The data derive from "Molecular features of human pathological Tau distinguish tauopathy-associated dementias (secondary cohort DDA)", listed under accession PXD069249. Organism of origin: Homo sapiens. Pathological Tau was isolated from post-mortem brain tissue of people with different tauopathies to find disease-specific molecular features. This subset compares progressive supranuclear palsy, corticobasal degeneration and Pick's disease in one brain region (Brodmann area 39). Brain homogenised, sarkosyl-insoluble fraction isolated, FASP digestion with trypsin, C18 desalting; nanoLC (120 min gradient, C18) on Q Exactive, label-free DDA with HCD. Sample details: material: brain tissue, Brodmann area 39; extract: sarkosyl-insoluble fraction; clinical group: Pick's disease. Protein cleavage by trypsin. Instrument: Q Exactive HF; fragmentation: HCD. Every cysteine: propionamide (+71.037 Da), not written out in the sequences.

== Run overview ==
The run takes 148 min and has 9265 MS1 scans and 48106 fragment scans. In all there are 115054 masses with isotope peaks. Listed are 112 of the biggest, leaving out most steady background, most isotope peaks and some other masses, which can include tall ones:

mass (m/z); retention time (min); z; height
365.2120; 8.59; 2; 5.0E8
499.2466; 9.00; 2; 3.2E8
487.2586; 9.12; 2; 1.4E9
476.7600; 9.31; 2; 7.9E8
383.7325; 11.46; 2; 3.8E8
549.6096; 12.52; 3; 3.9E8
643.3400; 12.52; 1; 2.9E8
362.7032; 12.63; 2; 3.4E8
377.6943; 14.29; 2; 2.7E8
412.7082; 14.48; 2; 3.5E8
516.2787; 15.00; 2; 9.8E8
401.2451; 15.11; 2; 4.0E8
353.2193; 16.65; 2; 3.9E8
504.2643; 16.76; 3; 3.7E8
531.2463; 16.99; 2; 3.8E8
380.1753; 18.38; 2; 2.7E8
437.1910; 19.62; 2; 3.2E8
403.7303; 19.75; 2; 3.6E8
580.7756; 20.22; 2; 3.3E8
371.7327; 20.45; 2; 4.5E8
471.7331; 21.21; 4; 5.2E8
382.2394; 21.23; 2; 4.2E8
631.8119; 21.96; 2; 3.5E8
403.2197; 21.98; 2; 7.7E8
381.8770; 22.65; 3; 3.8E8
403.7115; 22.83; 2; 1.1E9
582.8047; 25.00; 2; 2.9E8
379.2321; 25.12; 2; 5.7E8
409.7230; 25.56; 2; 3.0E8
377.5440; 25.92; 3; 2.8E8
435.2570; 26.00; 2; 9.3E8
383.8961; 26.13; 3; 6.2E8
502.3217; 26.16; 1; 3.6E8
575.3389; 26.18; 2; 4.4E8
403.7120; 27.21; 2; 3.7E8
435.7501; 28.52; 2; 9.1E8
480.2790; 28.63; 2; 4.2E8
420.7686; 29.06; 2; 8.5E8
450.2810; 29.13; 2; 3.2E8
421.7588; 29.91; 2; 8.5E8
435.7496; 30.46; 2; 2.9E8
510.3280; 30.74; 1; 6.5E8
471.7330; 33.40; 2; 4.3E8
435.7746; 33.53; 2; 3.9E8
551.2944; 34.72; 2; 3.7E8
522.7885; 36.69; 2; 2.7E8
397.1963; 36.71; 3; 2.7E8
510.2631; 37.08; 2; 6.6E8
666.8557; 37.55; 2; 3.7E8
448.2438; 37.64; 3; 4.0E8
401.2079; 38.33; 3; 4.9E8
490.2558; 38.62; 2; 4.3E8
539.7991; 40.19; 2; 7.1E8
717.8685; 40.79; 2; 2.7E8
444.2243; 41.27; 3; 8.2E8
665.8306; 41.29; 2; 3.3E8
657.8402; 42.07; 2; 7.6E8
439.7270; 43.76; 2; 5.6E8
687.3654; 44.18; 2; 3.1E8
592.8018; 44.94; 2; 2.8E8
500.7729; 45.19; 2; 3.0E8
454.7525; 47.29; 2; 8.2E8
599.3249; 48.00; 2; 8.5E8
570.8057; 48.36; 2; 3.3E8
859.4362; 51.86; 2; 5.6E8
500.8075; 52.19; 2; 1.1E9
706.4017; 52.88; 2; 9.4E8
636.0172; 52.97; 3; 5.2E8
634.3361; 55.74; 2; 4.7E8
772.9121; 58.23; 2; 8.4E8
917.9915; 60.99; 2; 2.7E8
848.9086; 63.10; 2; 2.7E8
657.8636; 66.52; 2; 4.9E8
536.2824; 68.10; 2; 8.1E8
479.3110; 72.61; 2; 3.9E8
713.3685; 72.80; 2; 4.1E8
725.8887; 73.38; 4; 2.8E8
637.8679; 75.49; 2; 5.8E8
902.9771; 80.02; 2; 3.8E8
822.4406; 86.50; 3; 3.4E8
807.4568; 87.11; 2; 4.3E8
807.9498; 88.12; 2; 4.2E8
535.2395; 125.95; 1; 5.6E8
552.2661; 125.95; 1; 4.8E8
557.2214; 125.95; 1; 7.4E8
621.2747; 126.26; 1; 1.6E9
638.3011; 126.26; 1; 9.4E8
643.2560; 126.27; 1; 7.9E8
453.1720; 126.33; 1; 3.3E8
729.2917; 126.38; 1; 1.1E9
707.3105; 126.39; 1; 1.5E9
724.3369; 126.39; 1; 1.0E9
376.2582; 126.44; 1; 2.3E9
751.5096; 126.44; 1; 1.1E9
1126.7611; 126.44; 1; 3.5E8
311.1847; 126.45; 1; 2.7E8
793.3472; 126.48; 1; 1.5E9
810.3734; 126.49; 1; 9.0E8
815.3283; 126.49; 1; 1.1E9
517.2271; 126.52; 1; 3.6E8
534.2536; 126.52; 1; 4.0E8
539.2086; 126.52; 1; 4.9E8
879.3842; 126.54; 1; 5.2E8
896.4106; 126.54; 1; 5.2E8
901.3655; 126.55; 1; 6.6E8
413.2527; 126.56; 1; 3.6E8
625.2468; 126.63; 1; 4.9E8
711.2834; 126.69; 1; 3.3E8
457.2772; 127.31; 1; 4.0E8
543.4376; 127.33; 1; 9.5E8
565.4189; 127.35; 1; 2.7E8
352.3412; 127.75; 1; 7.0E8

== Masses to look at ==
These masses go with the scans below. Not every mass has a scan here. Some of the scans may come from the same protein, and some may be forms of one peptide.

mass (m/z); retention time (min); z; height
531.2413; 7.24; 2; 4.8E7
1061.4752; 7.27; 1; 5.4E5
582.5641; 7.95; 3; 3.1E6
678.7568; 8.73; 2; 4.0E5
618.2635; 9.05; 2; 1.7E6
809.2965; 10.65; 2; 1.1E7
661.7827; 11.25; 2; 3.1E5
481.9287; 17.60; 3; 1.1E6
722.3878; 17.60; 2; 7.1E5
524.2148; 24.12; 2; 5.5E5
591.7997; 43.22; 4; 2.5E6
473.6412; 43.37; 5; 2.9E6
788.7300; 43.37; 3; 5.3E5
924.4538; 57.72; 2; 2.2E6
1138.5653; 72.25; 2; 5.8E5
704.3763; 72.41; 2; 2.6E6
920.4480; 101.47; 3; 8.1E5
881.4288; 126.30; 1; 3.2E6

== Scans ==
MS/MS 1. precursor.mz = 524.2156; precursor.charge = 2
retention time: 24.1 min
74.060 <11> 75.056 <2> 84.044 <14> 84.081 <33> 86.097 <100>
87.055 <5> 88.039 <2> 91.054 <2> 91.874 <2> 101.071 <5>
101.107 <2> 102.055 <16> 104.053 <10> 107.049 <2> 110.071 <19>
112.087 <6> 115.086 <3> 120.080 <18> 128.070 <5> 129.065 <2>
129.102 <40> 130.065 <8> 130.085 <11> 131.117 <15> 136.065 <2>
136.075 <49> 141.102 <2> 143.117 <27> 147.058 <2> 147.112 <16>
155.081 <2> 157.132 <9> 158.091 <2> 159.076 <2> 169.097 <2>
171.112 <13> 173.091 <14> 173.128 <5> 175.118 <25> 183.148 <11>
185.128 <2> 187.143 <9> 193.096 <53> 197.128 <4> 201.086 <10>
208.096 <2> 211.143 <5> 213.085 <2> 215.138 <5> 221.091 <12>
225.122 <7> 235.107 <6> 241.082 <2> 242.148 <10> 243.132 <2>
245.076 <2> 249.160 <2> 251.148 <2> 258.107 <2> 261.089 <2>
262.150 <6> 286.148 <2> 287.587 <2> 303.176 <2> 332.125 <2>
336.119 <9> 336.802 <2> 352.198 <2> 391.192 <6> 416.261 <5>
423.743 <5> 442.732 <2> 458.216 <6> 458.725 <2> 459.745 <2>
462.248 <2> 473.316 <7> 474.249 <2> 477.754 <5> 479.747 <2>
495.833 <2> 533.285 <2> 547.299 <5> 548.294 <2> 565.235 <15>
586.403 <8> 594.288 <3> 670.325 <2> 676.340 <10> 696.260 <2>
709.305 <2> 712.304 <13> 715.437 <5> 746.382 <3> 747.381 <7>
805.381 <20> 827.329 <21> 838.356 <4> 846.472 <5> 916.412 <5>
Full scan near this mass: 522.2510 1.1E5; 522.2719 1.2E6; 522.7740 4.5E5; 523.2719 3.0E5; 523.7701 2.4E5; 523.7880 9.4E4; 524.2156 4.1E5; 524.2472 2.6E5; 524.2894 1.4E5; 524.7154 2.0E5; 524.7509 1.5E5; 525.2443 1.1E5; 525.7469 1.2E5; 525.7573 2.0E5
Proposed peptide: GYDFCSER
Posterior probability: 0.99
Ion assignments:
a2: 193.10
immonium Y: 136.08
y1: 175.12
y6: 827.33
immonium F: 120.08
immonium E: 102.06
y4: 565.24
immonium E-H2O: 84.04
y5: 712.30
b2: 221.09
b3: 336.12
y3: 391.19
immonium R-NH3: 112.09
immonium D: 88.04
y1-NH3: 158.09
y2-H2O: 286.15
Apparently also in the isolation window: LQEEMLQR/2 at m/z 523.77, with b2 242.15, y2 303.18, y3 416.26, y4 547.30, y5 676.34, y6 805.38

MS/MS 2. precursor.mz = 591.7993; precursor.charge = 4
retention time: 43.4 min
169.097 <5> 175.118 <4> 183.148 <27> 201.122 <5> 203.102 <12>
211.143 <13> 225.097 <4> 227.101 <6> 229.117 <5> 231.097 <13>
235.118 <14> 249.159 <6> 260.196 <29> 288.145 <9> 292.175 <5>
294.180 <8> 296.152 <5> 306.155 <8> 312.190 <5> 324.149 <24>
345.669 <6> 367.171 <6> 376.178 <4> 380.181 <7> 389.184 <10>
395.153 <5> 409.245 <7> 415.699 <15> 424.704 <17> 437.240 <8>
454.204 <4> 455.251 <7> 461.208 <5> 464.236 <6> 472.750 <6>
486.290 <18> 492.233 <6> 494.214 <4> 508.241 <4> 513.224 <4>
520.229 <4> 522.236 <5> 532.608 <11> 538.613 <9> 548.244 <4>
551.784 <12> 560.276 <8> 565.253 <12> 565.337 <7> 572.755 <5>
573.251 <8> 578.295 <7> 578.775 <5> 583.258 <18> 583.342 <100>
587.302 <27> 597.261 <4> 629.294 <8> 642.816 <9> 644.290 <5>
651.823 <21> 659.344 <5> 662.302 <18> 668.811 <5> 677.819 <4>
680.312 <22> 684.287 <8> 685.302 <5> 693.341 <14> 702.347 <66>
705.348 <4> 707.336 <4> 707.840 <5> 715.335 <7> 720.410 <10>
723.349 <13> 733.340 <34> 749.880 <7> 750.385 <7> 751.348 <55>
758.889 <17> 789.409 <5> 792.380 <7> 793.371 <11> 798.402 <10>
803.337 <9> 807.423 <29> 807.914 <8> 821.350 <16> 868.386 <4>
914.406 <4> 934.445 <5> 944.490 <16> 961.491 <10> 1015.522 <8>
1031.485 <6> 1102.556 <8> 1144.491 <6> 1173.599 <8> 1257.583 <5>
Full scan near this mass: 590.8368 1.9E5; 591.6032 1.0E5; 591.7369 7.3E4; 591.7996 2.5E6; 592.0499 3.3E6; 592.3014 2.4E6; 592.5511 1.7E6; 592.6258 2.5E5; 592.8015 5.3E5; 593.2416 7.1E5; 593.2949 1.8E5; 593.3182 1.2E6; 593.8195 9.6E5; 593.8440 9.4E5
Proposed peptide: APHWTSAPLTEASAHSHPPEIK
Posterior probability: 0.99
Ion assignments:
y5: 583.34
y13^2+: 702.35
b7: 751.35
b7-H2O: 733.34
y2: 260.20
y11^2+: 587.30
int. PL-CO: 183.15
b6: 680.31
y12^2+: 651.82
b6-H2O: 662.30
y4: 486.29
b8^2+: 424.70
y14^2+: 758.89
y8: 944.49
b8-H2O^2+: 415.70
int. PH: 235.12
y13-H2O^2+: 693.34
a7: 723.35
int. TE: 231.10
int. PL: 211.14
y10^2+: 551.78
int. TE-CO: 203.10
b9: 961.49
y15-H2O^2+: 798.40
y15^3+: 538.61
y12-H2O^2+: 642.82
b3-H2O: 288.15
y10: 1102.56
y11: 1173.60
int. PLT-H2O: 294.18
y9: 1015.52
b3: 306.16
int. PPEI: 437.24
y5-H2O: 565.34
y11-H2O^2+: 578.30
y14-H2O^2+ iso1: 750.39
y14-H2O^2+: 749.88
y8-NH3^2+: 464.24
b7-H2O^2+: 367.17
y8^2+: 472.75
b4: 492.23
int. PE: 227.10
int. PLT: 312.19
b2: 169.10
y5^2+: 292.18
int. HS: 225.10
b7^2+: 376.18

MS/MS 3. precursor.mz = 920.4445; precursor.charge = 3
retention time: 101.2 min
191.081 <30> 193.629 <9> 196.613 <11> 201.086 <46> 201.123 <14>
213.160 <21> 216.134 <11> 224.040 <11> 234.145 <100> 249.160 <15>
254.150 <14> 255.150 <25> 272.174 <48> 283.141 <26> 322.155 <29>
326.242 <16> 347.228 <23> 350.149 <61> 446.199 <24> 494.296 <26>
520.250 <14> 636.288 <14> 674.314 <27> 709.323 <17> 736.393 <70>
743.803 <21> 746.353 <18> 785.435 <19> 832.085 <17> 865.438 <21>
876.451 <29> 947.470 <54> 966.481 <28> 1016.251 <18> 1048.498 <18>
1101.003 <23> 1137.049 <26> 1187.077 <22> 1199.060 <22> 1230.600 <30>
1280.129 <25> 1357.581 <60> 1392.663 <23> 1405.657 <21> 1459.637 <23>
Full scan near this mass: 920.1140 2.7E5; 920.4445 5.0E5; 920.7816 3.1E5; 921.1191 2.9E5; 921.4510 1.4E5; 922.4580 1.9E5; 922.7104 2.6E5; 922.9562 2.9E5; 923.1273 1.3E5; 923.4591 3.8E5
Proposed peptide: no confident match

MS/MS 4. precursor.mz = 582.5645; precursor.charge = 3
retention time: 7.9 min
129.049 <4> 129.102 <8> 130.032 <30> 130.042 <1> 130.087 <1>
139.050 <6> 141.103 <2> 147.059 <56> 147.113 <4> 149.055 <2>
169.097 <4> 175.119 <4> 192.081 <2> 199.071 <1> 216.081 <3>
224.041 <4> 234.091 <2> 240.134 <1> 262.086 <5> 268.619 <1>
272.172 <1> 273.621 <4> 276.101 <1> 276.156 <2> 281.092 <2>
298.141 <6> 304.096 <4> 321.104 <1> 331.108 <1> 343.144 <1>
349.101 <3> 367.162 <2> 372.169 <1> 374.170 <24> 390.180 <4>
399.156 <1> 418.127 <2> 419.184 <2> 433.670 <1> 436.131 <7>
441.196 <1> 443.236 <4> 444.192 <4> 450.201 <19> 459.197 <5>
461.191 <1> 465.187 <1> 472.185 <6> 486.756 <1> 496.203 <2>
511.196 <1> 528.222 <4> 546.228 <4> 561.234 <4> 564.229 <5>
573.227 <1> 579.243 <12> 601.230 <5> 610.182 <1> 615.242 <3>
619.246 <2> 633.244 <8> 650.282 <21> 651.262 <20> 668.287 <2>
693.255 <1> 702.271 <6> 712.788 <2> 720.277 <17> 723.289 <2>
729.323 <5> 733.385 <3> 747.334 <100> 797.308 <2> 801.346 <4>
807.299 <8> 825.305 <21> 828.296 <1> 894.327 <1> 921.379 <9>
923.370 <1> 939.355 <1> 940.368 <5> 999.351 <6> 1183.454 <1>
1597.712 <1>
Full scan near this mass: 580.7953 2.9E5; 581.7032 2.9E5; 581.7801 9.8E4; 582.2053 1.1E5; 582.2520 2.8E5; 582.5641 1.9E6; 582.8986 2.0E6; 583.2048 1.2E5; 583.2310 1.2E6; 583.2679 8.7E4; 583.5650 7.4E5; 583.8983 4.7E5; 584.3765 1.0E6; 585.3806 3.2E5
Proposed peptide: KSCCSCCPAECEK
Posterior probability: 0.99
Ion assignments:
y6: 747.33
y6^2+: 374.17
y5: 650.28
b6: 825.31
b5: 651.26
y3: 450.20
y4: 579.24
y7: 921.38
b5-H2O: 633.24
b6-H2O: 807.30
y1-H2O: 129.10
int. SCC: 436.13
int. CPAE: 472.19
b7: 999.35
int. PAE: 298.14
int. SC: 262.09
b4: 564.23
int. PAECE: 601.23
y6-H2O: 729.32
int. EC: 304.10
y4-H2O: 561.23
b3: 390.18
int. PA: 169.10
y1: 147.11
int. CC: 349.10
int. SC-CO: 234.09
int. PA-CO: 141.10
y2: 276.16
a6: 797.31
y7^2+: 461.19
int. CC-CO: 321.10
b3-H2O: 372.17
int. CPA: 343.14
int. CCSC: 610.18
y1-NH3: 130.09
int. EC-CO: 276.10

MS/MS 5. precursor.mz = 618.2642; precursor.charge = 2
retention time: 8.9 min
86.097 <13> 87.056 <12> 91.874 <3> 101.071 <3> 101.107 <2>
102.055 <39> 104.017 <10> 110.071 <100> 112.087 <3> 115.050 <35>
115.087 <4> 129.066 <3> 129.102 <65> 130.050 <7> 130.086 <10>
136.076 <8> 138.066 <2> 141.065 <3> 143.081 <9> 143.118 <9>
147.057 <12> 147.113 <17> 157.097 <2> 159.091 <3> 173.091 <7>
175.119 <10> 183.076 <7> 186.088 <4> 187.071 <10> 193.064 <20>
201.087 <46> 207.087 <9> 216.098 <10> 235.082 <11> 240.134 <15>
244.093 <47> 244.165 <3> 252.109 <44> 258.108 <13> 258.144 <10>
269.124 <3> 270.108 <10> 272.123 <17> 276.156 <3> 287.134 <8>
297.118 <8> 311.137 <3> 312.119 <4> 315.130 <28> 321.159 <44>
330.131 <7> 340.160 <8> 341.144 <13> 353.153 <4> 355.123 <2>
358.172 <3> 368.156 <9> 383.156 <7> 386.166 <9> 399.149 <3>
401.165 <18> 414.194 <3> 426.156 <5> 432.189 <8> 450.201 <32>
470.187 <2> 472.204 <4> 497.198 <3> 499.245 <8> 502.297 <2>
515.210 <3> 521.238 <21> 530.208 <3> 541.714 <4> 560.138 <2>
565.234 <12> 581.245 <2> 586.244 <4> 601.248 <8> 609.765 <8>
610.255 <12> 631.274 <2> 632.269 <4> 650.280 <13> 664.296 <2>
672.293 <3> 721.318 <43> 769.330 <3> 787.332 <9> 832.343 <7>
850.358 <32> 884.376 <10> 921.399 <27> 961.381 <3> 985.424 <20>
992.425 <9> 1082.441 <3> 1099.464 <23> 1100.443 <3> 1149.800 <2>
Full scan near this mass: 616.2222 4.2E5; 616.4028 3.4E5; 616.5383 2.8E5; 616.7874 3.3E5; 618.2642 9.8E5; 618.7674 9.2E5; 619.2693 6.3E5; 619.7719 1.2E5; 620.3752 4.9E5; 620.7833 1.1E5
Proposed peptide: GGEAAEAEAEKC
Posterior probability: 0.99
Ion assignments:
b3: 244.09
y2: 321.16
y6: 721.32
immonium E: 102.06
b2: 115.05
y3: 450.20
y7: 850.36
b4: 315.13
y8: 921.40
y4: 521.24
y1: 193.06
int. EAAE: 401.17
int. EAA: 272.12
y5: 650.28
int. GEA: 258.11
a2: 87.06
a3: 216.10
y9: 992.43
b5: 386.17
b5-H2O: 368.16
a4: 287.13
y3-H2O: 432.19
b4-H2O: 297.12
int. EAE: 330.13
y7-H2O: 832.34
int. EAE-H2O: 312.12
y5-H2O: 632.27
b7: 586.24
b6-H2O: 497.20
b6: 515.21
a5: 358.17
immonium K: 101.11

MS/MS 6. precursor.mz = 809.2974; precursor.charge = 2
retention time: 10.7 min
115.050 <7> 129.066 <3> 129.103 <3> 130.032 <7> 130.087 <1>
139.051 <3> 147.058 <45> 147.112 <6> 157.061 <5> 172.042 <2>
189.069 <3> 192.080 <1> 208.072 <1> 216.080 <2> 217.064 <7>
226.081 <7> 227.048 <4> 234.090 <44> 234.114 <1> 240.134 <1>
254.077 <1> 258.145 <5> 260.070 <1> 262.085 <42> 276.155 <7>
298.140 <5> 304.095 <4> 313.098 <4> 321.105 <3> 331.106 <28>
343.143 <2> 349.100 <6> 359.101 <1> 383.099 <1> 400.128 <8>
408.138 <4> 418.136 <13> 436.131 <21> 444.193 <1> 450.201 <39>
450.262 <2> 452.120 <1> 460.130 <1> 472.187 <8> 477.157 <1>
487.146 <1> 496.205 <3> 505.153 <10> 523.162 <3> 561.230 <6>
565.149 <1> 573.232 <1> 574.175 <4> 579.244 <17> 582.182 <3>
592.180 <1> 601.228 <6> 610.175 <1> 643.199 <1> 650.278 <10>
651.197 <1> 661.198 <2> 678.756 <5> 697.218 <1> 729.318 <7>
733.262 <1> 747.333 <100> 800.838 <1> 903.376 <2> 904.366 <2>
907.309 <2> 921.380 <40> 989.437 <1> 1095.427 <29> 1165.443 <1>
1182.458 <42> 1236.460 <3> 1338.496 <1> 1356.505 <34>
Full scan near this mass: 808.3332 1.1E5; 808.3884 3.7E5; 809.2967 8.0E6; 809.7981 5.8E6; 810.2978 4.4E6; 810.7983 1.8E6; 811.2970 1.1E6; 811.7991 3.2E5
Relative to scan 4, this peptide measures about 128.09 Da lighter. Shared peaks include scan 4's y1, y2, y3, y4, y5, y6 and y7. Shifted by that mass: that scan's b3 to 262.09 (b2 here), b4 to 436.13 (b3 here), b5 to 523.16 (b4 here).
Proposed peptide: SCCSCCPAECEK
Posterior probability: 0.99
Ion assignments:
y6: 747.33
a2: 234.09
b2: 262.09
y9: 1182.46
y7: 921.38
y3: 450.20
y10: 1356.51
y8: 1095.43
b3: 436.13
y4: 579.24
b4-H2O: 505.15
y5: 650.28
int. CPAE: 472.19
y2: 276.16
y6-H2O: 729.32
y4-H2O: 561.23
int. CC: 349.10
int. PAECE: 601.23
y1: 147.11
y2-H2O: 258.15
int. PAE: 298.14
y10^2+: 678.76
int. EC: 304.10
a3: 408.14
int. CC-CO: 321.11
y1-H2O: 129.10
b4: 523.16
y7-H2O: 903.38
int. CPA: 343.14
y10-H2O: 1338.50
int. CCSC: 610.18
y1-NH3: 130.09

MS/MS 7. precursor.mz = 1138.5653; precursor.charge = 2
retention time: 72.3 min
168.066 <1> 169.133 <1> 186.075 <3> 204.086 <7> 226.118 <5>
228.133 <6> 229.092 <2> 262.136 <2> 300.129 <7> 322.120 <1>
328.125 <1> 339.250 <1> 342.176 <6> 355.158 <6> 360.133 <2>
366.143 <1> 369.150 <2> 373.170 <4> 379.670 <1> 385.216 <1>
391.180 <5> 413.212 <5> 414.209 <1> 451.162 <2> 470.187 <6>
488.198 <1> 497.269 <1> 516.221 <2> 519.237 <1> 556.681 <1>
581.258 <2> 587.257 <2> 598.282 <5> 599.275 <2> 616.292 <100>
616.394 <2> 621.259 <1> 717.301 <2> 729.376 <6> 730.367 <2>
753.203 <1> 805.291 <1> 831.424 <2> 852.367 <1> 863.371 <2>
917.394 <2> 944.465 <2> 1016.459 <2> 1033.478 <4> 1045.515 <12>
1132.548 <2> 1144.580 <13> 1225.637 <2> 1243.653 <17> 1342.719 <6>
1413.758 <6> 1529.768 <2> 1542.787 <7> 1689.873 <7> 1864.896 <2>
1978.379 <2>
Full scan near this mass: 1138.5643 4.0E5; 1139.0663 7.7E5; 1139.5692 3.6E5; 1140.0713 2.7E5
Proposed peptide: INNACFEAVVVTNTIPQEDK
Posterior probability: 0.99
Ion assignments:
y5: 616.29
y11: 1243.65
y10: 1144.58
y9: 1045.52
y15: 1689.87
y14: 1542.79
int. NNA: 300.13
y6: 729.38
int. PQED: 470.19
b2: 228.13
y12: 1342.72
int. PQE: 355.16
b3: 342.18
y13: 1413.76
y3: 391.18
b4: 413.21
int. PQ: 226.12
y5-H2O: 598.28
y3-H2O: 373.17
b9: 1033.48
y8: 944.47
int. CFE: 451.16
int. NN: 229.09
y5-NH3: 599.28
b9-NH3: 1016.46
int. NAC: 360.13
b5: 587.26
b6-NH3: 717.30
y2: 262.14
y11-H2O: 1225.64
b7: 863.37
b10: 1132.55
a4: 385.22
y4: 519.24
int. CF: 322.12

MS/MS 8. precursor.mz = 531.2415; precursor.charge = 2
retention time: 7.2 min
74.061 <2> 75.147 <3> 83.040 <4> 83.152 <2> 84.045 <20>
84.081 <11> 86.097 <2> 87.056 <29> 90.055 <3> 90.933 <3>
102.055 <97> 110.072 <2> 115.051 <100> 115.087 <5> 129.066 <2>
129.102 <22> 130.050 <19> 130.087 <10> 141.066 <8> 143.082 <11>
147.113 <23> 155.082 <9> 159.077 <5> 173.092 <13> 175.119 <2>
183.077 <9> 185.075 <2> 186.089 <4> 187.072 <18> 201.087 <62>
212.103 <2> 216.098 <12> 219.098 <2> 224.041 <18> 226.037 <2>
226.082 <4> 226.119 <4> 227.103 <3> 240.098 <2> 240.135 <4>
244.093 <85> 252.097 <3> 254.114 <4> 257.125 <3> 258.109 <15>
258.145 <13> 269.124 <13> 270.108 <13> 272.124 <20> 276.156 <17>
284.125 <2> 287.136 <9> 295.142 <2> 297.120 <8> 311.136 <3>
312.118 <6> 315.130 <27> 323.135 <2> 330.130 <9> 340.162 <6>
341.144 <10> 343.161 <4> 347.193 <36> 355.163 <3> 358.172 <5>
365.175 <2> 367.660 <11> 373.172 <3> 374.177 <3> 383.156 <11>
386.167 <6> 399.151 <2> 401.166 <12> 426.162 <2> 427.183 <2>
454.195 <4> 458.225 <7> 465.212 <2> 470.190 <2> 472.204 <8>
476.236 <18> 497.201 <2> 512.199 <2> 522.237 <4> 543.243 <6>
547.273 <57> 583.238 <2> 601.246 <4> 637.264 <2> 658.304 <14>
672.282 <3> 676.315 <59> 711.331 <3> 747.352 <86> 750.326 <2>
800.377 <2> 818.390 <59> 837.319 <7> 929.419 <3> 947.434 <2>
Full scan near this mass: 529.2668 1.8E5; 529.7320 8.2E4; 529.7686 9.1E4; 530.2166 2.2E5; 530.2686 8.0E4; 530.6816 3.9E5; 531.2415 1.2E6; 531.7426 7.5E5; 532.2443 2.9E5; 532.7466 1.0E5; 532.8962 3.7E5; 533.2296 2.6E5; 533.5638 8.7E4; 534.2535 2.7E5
Relative to scan 5, the neutral mass is about 174.05 Da lighter. Shared peaks include scan 5's b2, b3, b4 and b5. Shifted by that mass: that scan's y2 to 147.11 (y1 here), y3 to 276.16 (y2 here), y4 to 347.19 (y3 here), y5 to 476.24 (y4 here), y6 to 547.27 (y5 here).
Proposed peptide: GGEAAEAEAEK
Posterior probability: 0.99
Ion assignments:
b2: 115.05
immonium E: 102.06
y7: 747.35
b3: 244.09
int. EA: 201.09
y6: 676.32
y8: 818.39
y5: 547.27
y3: 347.19
a2: 87.06
b4: 315.13
y1: 147.11
y1-H2O: 129.10
int. EAA: 272.12
immonium E-H2O: 84.05
y4: 476.24
int. GE: 187.07
y2: 276.16
int. GEA: 258.11
y6-H2O: 658.30
y2-H2O: 258.15
int. EA-CO: 173.09
a3: 216.10
int. EAAE: 401.17
int. AA: 143.08
immonium K-NH3: 84.08
y1-NH3: 130.09
int. EAE: 330.13
int. EA-H2O: 183.08
a4: 287.14
b4-H2O: 297.12
y4-H2O: 458.23
b5: 386.17
int. EAE-H2O: 312.12
int. GE-CO: 159.08
int. AA-CO: 115.09
a5: 358.17
int. AAEA: 343.16
int. EAA-H2O: 254.11
prec-H2O^2+: 522.24
b3-H2O: 226.08
y7^2+: 374.18
y9-H2O: 929.42
b6-H2O: 497.20
y7-H2O^2+: 365.18
int. GEA-H2O: 240.10
y9: 947.43
y8-H2O: 800.38
y9-H2O^2+: 465.21

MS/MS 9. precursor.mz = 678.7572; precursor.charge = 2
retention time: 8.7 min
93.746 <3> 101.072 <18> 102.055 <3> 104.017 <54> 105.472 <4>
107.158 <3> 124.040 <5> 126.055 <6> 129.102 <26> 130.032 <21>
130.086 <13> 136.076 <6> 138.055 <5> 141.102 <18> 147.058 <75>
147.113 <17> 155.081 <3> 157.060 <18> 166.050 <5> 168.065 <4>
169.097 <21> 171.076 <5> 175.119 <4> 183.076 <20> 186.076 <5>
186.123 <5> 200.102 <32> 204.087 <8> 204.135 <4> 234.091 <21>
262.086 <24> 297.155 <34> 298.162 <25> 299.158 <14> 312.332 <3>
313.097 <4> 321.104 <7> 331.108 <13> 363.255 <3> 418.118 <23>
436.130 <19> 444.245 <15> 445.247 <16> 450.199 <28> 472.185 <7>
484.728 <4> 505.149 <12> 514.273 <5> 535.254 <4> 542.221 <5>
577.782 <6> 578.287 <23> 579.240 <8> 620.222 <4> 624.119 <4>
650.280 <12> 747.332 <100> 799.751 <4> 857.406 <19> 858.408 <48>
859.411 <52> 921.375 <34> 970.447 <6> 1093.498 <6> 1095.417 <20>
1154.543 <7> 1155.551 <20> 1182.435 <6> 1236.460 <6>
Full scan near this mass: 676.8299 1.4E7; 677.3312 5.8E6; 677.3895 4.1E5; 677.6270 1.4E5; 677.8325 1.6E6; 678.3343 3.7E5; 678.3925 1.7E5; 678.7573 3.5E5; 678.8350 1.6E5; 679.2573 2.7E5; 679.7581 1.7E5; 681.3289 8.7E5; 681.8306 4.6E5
Relative to scan 6, the neutral mass is about 261.08 Da lighter. Recurring here: that scan's y1, y3, y4, y5, y6, y7 and y8. Moved by the same mass: scan 6's b4 to 262.09 (b2 here).
Proposed peptide: CSCCPAECEK
Posterior probability: 0.99
Ion assignments:
y6: 747.33
a1: 147.06
y7: 921.38
y3: 450.20
y1-H2O: 129.10
b2: 262.09
b3-H2O: 418.12
a2: 234.09
y8: 1095.42
b3: 436.13
y1: 147.11
y1-NH3: 130.09
y5: 650.28
y4: 579.24
int. CPAE: 472.19
immonium E: 102.06

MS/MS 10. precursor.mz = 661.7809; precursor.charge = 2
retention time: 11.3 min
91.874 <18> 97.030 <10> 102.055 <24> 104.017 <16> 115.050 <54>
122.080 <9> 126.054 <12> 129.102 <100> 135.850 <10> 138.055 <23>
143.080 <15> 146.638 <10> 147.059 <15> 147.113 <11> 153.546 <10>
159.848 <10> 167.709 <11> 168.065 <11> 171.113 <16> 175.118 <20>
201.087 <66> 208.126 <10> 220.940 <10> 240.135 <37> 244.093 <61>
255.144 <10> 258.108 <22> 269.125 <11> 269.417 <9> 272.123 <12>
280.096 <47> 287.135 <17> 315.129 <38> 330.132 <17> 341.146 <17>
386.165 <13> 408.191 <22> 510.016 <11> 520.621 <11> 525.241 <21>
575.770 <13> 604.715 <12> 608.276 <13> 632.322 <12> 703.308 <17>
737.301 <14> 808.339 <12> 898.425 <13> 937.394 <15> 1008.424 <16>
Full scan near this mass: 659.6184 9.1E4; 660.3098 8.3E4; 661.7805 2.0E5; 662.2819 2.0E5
Compared with scan 5, the neutral mass is about 87.03 Da heavier. The peaks in common include that scan's b2, b3, b4 and b5. Moved by the same mass: that scan's y1 to 280.10 (y2 here), y2 to 408.19 (y3 here), y4 to 608.28 (y5 here), y5 to 737.30 (y6 here), y6 to 808.34 (y7 here).
Proposed peptide: GGEAAEAEAEKCS
Posterior probability: 0.99
Ion assignments:
b3: 244.09
b2: 115.05
y2: 280.10
b4: 315.13
immonium E: 102.06
int. GEA: 258.11
y3: 408.19
a4: 287.14
int. EAE: 330.13
y9: 1008.42
y8: 937.39
y6: 737.30
y5: 608.28
b5: 386.17
y7: 808.34
int. EAA: 272.12

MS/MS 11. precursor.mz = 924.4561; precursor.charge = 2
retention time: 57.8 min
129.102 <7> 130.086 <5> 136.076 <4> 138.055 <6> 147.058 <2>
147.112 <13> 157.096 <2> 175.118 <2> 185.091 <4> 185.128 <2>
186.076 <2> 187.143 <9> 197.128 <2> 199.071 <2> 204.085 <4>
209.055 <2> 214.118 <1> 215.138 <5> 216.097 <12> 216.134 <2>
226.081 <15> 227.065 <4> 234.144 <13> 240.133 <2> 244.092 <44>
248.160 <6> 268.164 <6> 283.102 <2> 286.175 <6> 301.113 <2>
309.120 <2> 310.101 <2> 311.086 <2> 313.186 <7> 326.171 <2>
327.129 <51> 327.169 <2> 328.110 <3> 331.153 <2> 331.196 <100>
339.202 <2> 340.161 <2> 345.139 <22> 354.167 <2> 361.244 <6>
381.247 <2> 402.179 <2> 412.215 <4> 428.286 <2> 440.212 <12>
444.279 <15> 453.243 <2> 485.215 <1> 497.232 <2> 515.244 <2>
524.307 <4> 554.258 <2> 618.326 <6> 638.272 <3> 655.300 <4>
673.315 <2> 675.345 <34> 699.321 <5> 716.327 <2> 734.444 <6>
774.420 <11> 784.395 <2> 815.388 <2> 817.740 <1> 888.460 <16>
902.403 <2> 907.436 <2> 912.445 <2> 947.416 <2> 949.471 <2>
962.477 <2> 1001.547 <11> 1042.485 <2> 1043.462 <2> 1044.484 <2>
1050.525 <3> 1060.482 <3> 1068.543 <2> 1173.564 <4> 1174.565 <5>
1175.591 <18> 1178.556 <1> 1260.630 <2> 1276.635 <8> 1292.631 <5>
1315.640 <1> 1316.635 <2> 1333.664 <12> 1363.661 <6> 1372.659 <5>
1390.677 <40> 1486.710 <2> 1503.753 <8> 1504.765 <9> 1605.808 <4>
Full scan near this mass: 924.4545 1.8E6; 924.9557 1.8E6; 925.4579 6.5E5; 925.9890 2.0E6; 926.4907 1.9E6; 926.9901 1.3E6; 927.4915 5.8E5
Proposed peptide: NETLGGTCLNVGCIPSK
Posterior probability: 0.99
Ion assignments:
y3: 331.20
b3-H2O: 327.13
b2: 244.09
y13: 1390.68
y6: 675.35
b3: 345.14
y10: 1175.59
y8: 888.46
y4: 444.28
b2-H2O: 226.08
y2: 234.14
y1: 147.11
b4-H2O: 440.21
a2: 216.10
y12: 1333.66
y9: 1001.55
y7: 774.42
int. TL-CO: 187.14
y14 iso1: 1504.77
y11: 1276.64
y14: 1503.75
y3-H2O: 313.19
y1-H2O: 129.10
y5: 618.33
int. TL: 215.14
y1-NH3: 130.09
y13-H2O: 1372.66
b11 iso1: 1174.57
int. PS: 185.09
b7-H2O: 655.30
b2-NH3: 227.07
b11: 1173.56
b3-NH3: 328.11
y2-H2O: 216.13
y12-NH3: 1316.64
int. CLN: 402.18
b5: 515.24
int. TL-H2O: 197.13
b7: 673.32
b5-H2O: 497.23
b6-H2O: 554.26
int. VG: 157.10
y12-H2O: 1315.64
int. NV: 214.12

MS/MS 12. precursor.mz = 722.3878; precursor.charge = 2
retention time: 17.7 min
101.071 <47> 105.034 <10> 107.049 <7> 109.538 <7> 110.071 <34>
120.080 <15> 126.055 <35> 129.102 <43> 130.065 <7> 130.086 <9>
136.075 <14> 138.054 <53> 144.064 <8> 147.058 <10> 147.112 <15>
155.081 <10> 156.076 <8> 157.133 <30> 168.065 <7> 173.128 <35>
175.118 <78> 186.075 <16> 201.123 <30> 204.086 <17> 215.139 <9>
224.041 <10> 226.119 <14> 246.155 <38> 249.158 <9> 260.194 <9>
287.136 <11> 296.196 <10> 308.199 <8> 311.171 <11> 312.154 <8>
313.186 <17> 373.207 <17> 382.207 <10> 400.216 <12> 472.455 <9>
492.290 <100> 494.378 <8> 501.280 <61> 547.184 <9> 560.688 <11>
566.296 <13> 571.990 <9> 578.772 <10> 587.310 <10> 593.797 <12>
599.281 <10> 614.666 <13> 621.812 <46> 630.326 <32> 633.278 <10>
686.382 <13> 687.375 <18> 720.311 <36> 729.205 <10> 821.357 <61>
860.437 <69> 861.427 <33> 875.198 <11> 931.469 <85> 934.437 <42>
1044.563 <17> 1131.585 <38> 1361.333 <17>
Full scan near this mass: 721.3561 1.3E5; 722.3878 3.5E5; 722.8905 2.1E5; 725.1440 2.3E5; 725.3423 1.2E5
Proposed peptide: ALQSLACGKPTQR
Posterior probability: 0.99
Ion assignments:
y8: 931.47
y1: 175.12
y7: 860.44
y4: 501.28
immonium Q: 101.07
y11-NH3^2+: 621.81
y10: 1131.59
y11^2+: 630.33
a2: 157.13
b3: 313.19
y9: 1044.56
y6: 686.38
y10^2+: 566.30
b4: 400.22
b4-H2O: 382.21

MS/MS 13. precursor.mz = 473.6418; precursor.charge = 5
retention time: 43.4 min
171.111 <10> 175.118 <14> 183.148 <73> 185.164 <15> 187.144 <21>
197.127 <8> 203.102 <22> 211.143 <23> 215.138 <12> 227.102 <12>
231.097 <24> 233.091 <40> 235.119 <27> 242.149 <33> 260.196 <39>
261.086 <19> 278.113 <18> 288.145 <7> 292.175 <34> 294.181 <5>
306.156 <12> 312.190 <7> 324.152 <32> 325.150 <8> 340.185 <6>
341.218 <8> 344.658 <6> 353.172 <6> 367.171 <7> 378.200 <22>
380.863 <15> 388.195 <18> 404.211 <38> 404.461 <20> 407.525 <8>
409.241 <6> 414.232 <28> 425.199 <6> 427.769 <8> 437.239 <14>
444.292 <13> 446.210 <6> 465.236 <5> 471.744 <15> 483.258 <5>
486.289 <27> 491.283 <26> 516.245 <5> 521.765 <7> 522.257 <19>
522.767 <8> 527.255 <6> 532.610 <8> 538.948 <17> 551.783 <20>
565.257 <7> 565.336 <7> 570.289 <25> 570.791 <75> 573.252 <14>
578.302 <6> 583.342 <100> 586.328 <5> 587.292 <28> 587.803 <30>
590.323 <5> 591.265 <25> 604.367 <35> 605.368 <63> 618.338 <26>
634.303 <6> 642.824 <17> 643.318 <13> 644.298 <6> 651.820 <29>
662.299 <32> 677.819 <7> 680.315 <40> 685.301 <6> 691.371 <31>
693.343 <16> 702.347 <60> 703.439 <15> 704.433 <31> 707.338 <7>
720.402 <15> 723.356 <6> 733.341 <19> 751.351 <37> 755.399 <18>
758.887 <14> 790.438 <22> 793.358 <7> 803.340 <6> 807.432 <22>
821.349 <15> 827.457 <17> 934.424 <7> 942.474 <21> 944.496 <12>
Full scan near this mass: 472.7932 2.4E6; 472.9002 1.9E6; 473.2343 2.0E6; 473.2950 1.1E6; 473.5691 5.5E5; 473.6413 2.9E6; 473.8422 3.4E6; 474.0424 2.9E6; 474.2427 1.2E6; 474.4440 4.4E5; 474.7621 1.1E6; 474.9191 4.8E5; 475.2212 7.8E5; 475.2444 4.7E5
Same neutral mass as scan 2, in a different charge state and at about the same time. Recurring here: scan 2's y4, y5, y5^2+, y8, y10^2+, y12^2+, y13^2+ and y14^2+.
Proposed peptide: APHWTSAPLTEASAHSHPPEIK
Posterior probability: 0.99
Ion assignments:
y5: 583.34
y13^2+: 702.35
b6: 680.32
y2: 260.20
b7: 751.35
y5^2+: 292.18
int. PPE: 324.15
b6-H2O: 662.30
y12^2+: 651.82
y4: 486.29
y7: 807.43
y10^2+: 551.78
b7-H2O: 733.34
y12-H2O^2+: 642.82
y13-H2O^2+: 693.34
y6: 720.40
y14^2+: 758.89
int. PPEI: 437.24
y8: 944.50
b3: 306.16
b10-H2O^2+: 522.77
y5-H2O: 565.34
b3-H2O: 288.15
b7-H2O^2+: 367.17
int. PLT: 312.19
y11-H2O^2+: 578.30
a7: 723.36
int. PEI: 340.19
int. PLT-H2O: 294.18
Apparently also in the isolation window: GALVLGSSLK/2 at m/z 472.79, with b3 242.15, b4 341.22, y5 491.28, y6 604.37

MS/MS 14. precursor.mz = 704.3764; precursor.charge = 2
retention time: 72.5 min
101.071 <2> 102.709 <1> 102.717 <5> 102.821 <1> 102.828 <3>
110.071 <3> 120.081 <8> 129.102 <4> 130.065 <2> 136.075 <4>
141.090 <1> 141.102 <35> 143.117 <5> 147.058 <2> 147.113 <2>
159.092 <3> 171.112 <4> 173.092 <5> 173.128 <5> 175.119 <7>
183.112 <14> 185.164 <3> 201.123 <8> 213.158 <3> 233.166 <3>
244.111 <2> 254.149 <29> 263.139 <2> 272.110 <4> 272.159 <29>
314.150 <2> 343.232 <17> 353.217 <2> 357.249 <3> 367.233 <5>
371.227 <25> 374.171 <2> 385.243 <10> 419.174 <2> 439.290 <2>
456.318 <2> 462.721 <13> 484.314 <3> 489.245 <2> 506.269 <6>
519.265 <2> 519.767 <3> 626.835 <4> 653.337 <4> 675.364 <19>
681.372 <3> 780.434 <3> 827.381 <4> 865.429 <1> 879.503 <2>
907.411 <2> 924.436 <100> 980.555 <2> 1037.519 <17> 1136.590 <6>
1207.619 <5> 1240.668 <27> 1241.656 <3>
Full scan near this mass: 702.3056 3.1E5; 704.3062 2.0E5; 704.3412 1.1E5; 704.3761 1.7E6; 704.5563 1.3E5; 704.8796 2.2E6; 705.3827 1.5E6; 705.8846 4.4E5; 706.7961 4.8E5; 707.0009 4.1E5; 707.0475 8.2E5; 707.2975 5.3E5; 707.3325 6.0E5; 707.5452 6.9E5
Proposed peptide: VTAVIPCFPYAR
Posterior probability: 0.99
Ion assignments:
y7: 924.44
b3: 272.16
b3-H2O: 254.15
b4: 371.23
y8: 1037.52
a4: 343.23
b2-H2O: 183.11
y7^2+: 462.72
int. TAVI: 385.24
b2: 201.12
immonium F: 120.08
y1: 175.12
y4: 506.27
y9: 1136.59
int. TA: 173.09
y10: 1207.62
a2: 173.13
int. AV-CO: 143.12
int. AV: 171.11
immonium Y: 136.08
y5: 653.34
y6: 827.38
int. VI: 213.16
y8^2+ iso1: 519.77
b5: 484.31
int. VI-CO: 185.16
y4-NH3: 489.25
y8^2+: 519.27
int. PCF: 419.17
y7-NH3: 907.41
b4-H2O: 353.22
a5: 456.32

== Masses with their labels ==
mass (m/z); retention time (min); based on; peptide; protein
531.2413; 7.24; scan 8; GGEAAEAEAEK; MT3
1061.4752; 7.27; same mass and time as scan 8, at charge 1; GGEAAEAEAEK; MT3
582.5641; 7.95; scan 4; KSCCSCCPAECEK; MT3
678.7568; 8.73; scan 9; CSCCPAECEK; MT3
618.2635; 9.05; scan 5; GGEAAEAEAEKC; MT3
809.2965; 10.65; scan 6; SCCSCCPAECEK; MT3
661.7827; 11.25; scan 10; GGEAAEAEAEKCS; MT3
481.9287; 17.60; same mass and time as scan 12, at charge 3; ALQSLACGKPTQR; CUL3
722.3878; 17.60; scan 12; ALQSLACGKPTQR; CUL3
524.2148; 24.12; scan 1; GYDFCSER; NELL2
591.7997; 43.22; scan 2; APHWTSAPLTEASAHSHPPEIK; MAP2
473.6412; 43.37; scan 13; APHWTSAPLTEASAHSHPPEIK; MAP2
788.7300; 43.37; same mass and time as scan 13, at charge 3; APHWTSAPLTEASAHSHPPEIK; MAP2
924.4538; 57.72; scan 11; NETLGGTCLNVGCIPSK; DLD
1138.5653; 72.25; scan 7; INNACFEAVVVTNTIPQEDK; PRPS1
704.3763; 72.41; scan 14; VTAVIPCFPYAR; PRPS1 (or a close relative)
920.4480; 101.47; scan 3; unlabelled; -
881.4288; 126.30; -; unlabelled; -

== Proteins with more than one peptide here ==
- Scans 4, 5, 6, 8, 9 and 10: 6 peptides of Metallothionein-3 (MT3, P25713). These scans cover residues 32-44 and 53-65 of its 68 residues.
- Scans 7 and 14: 2 peptides of Ribose-phosphate pyrophosphokinase 1 (PRPS1, P60891). These scans cover residues 85-96 and 261-280 of its 318 residues. 1 of the peptides could also come from a close relative.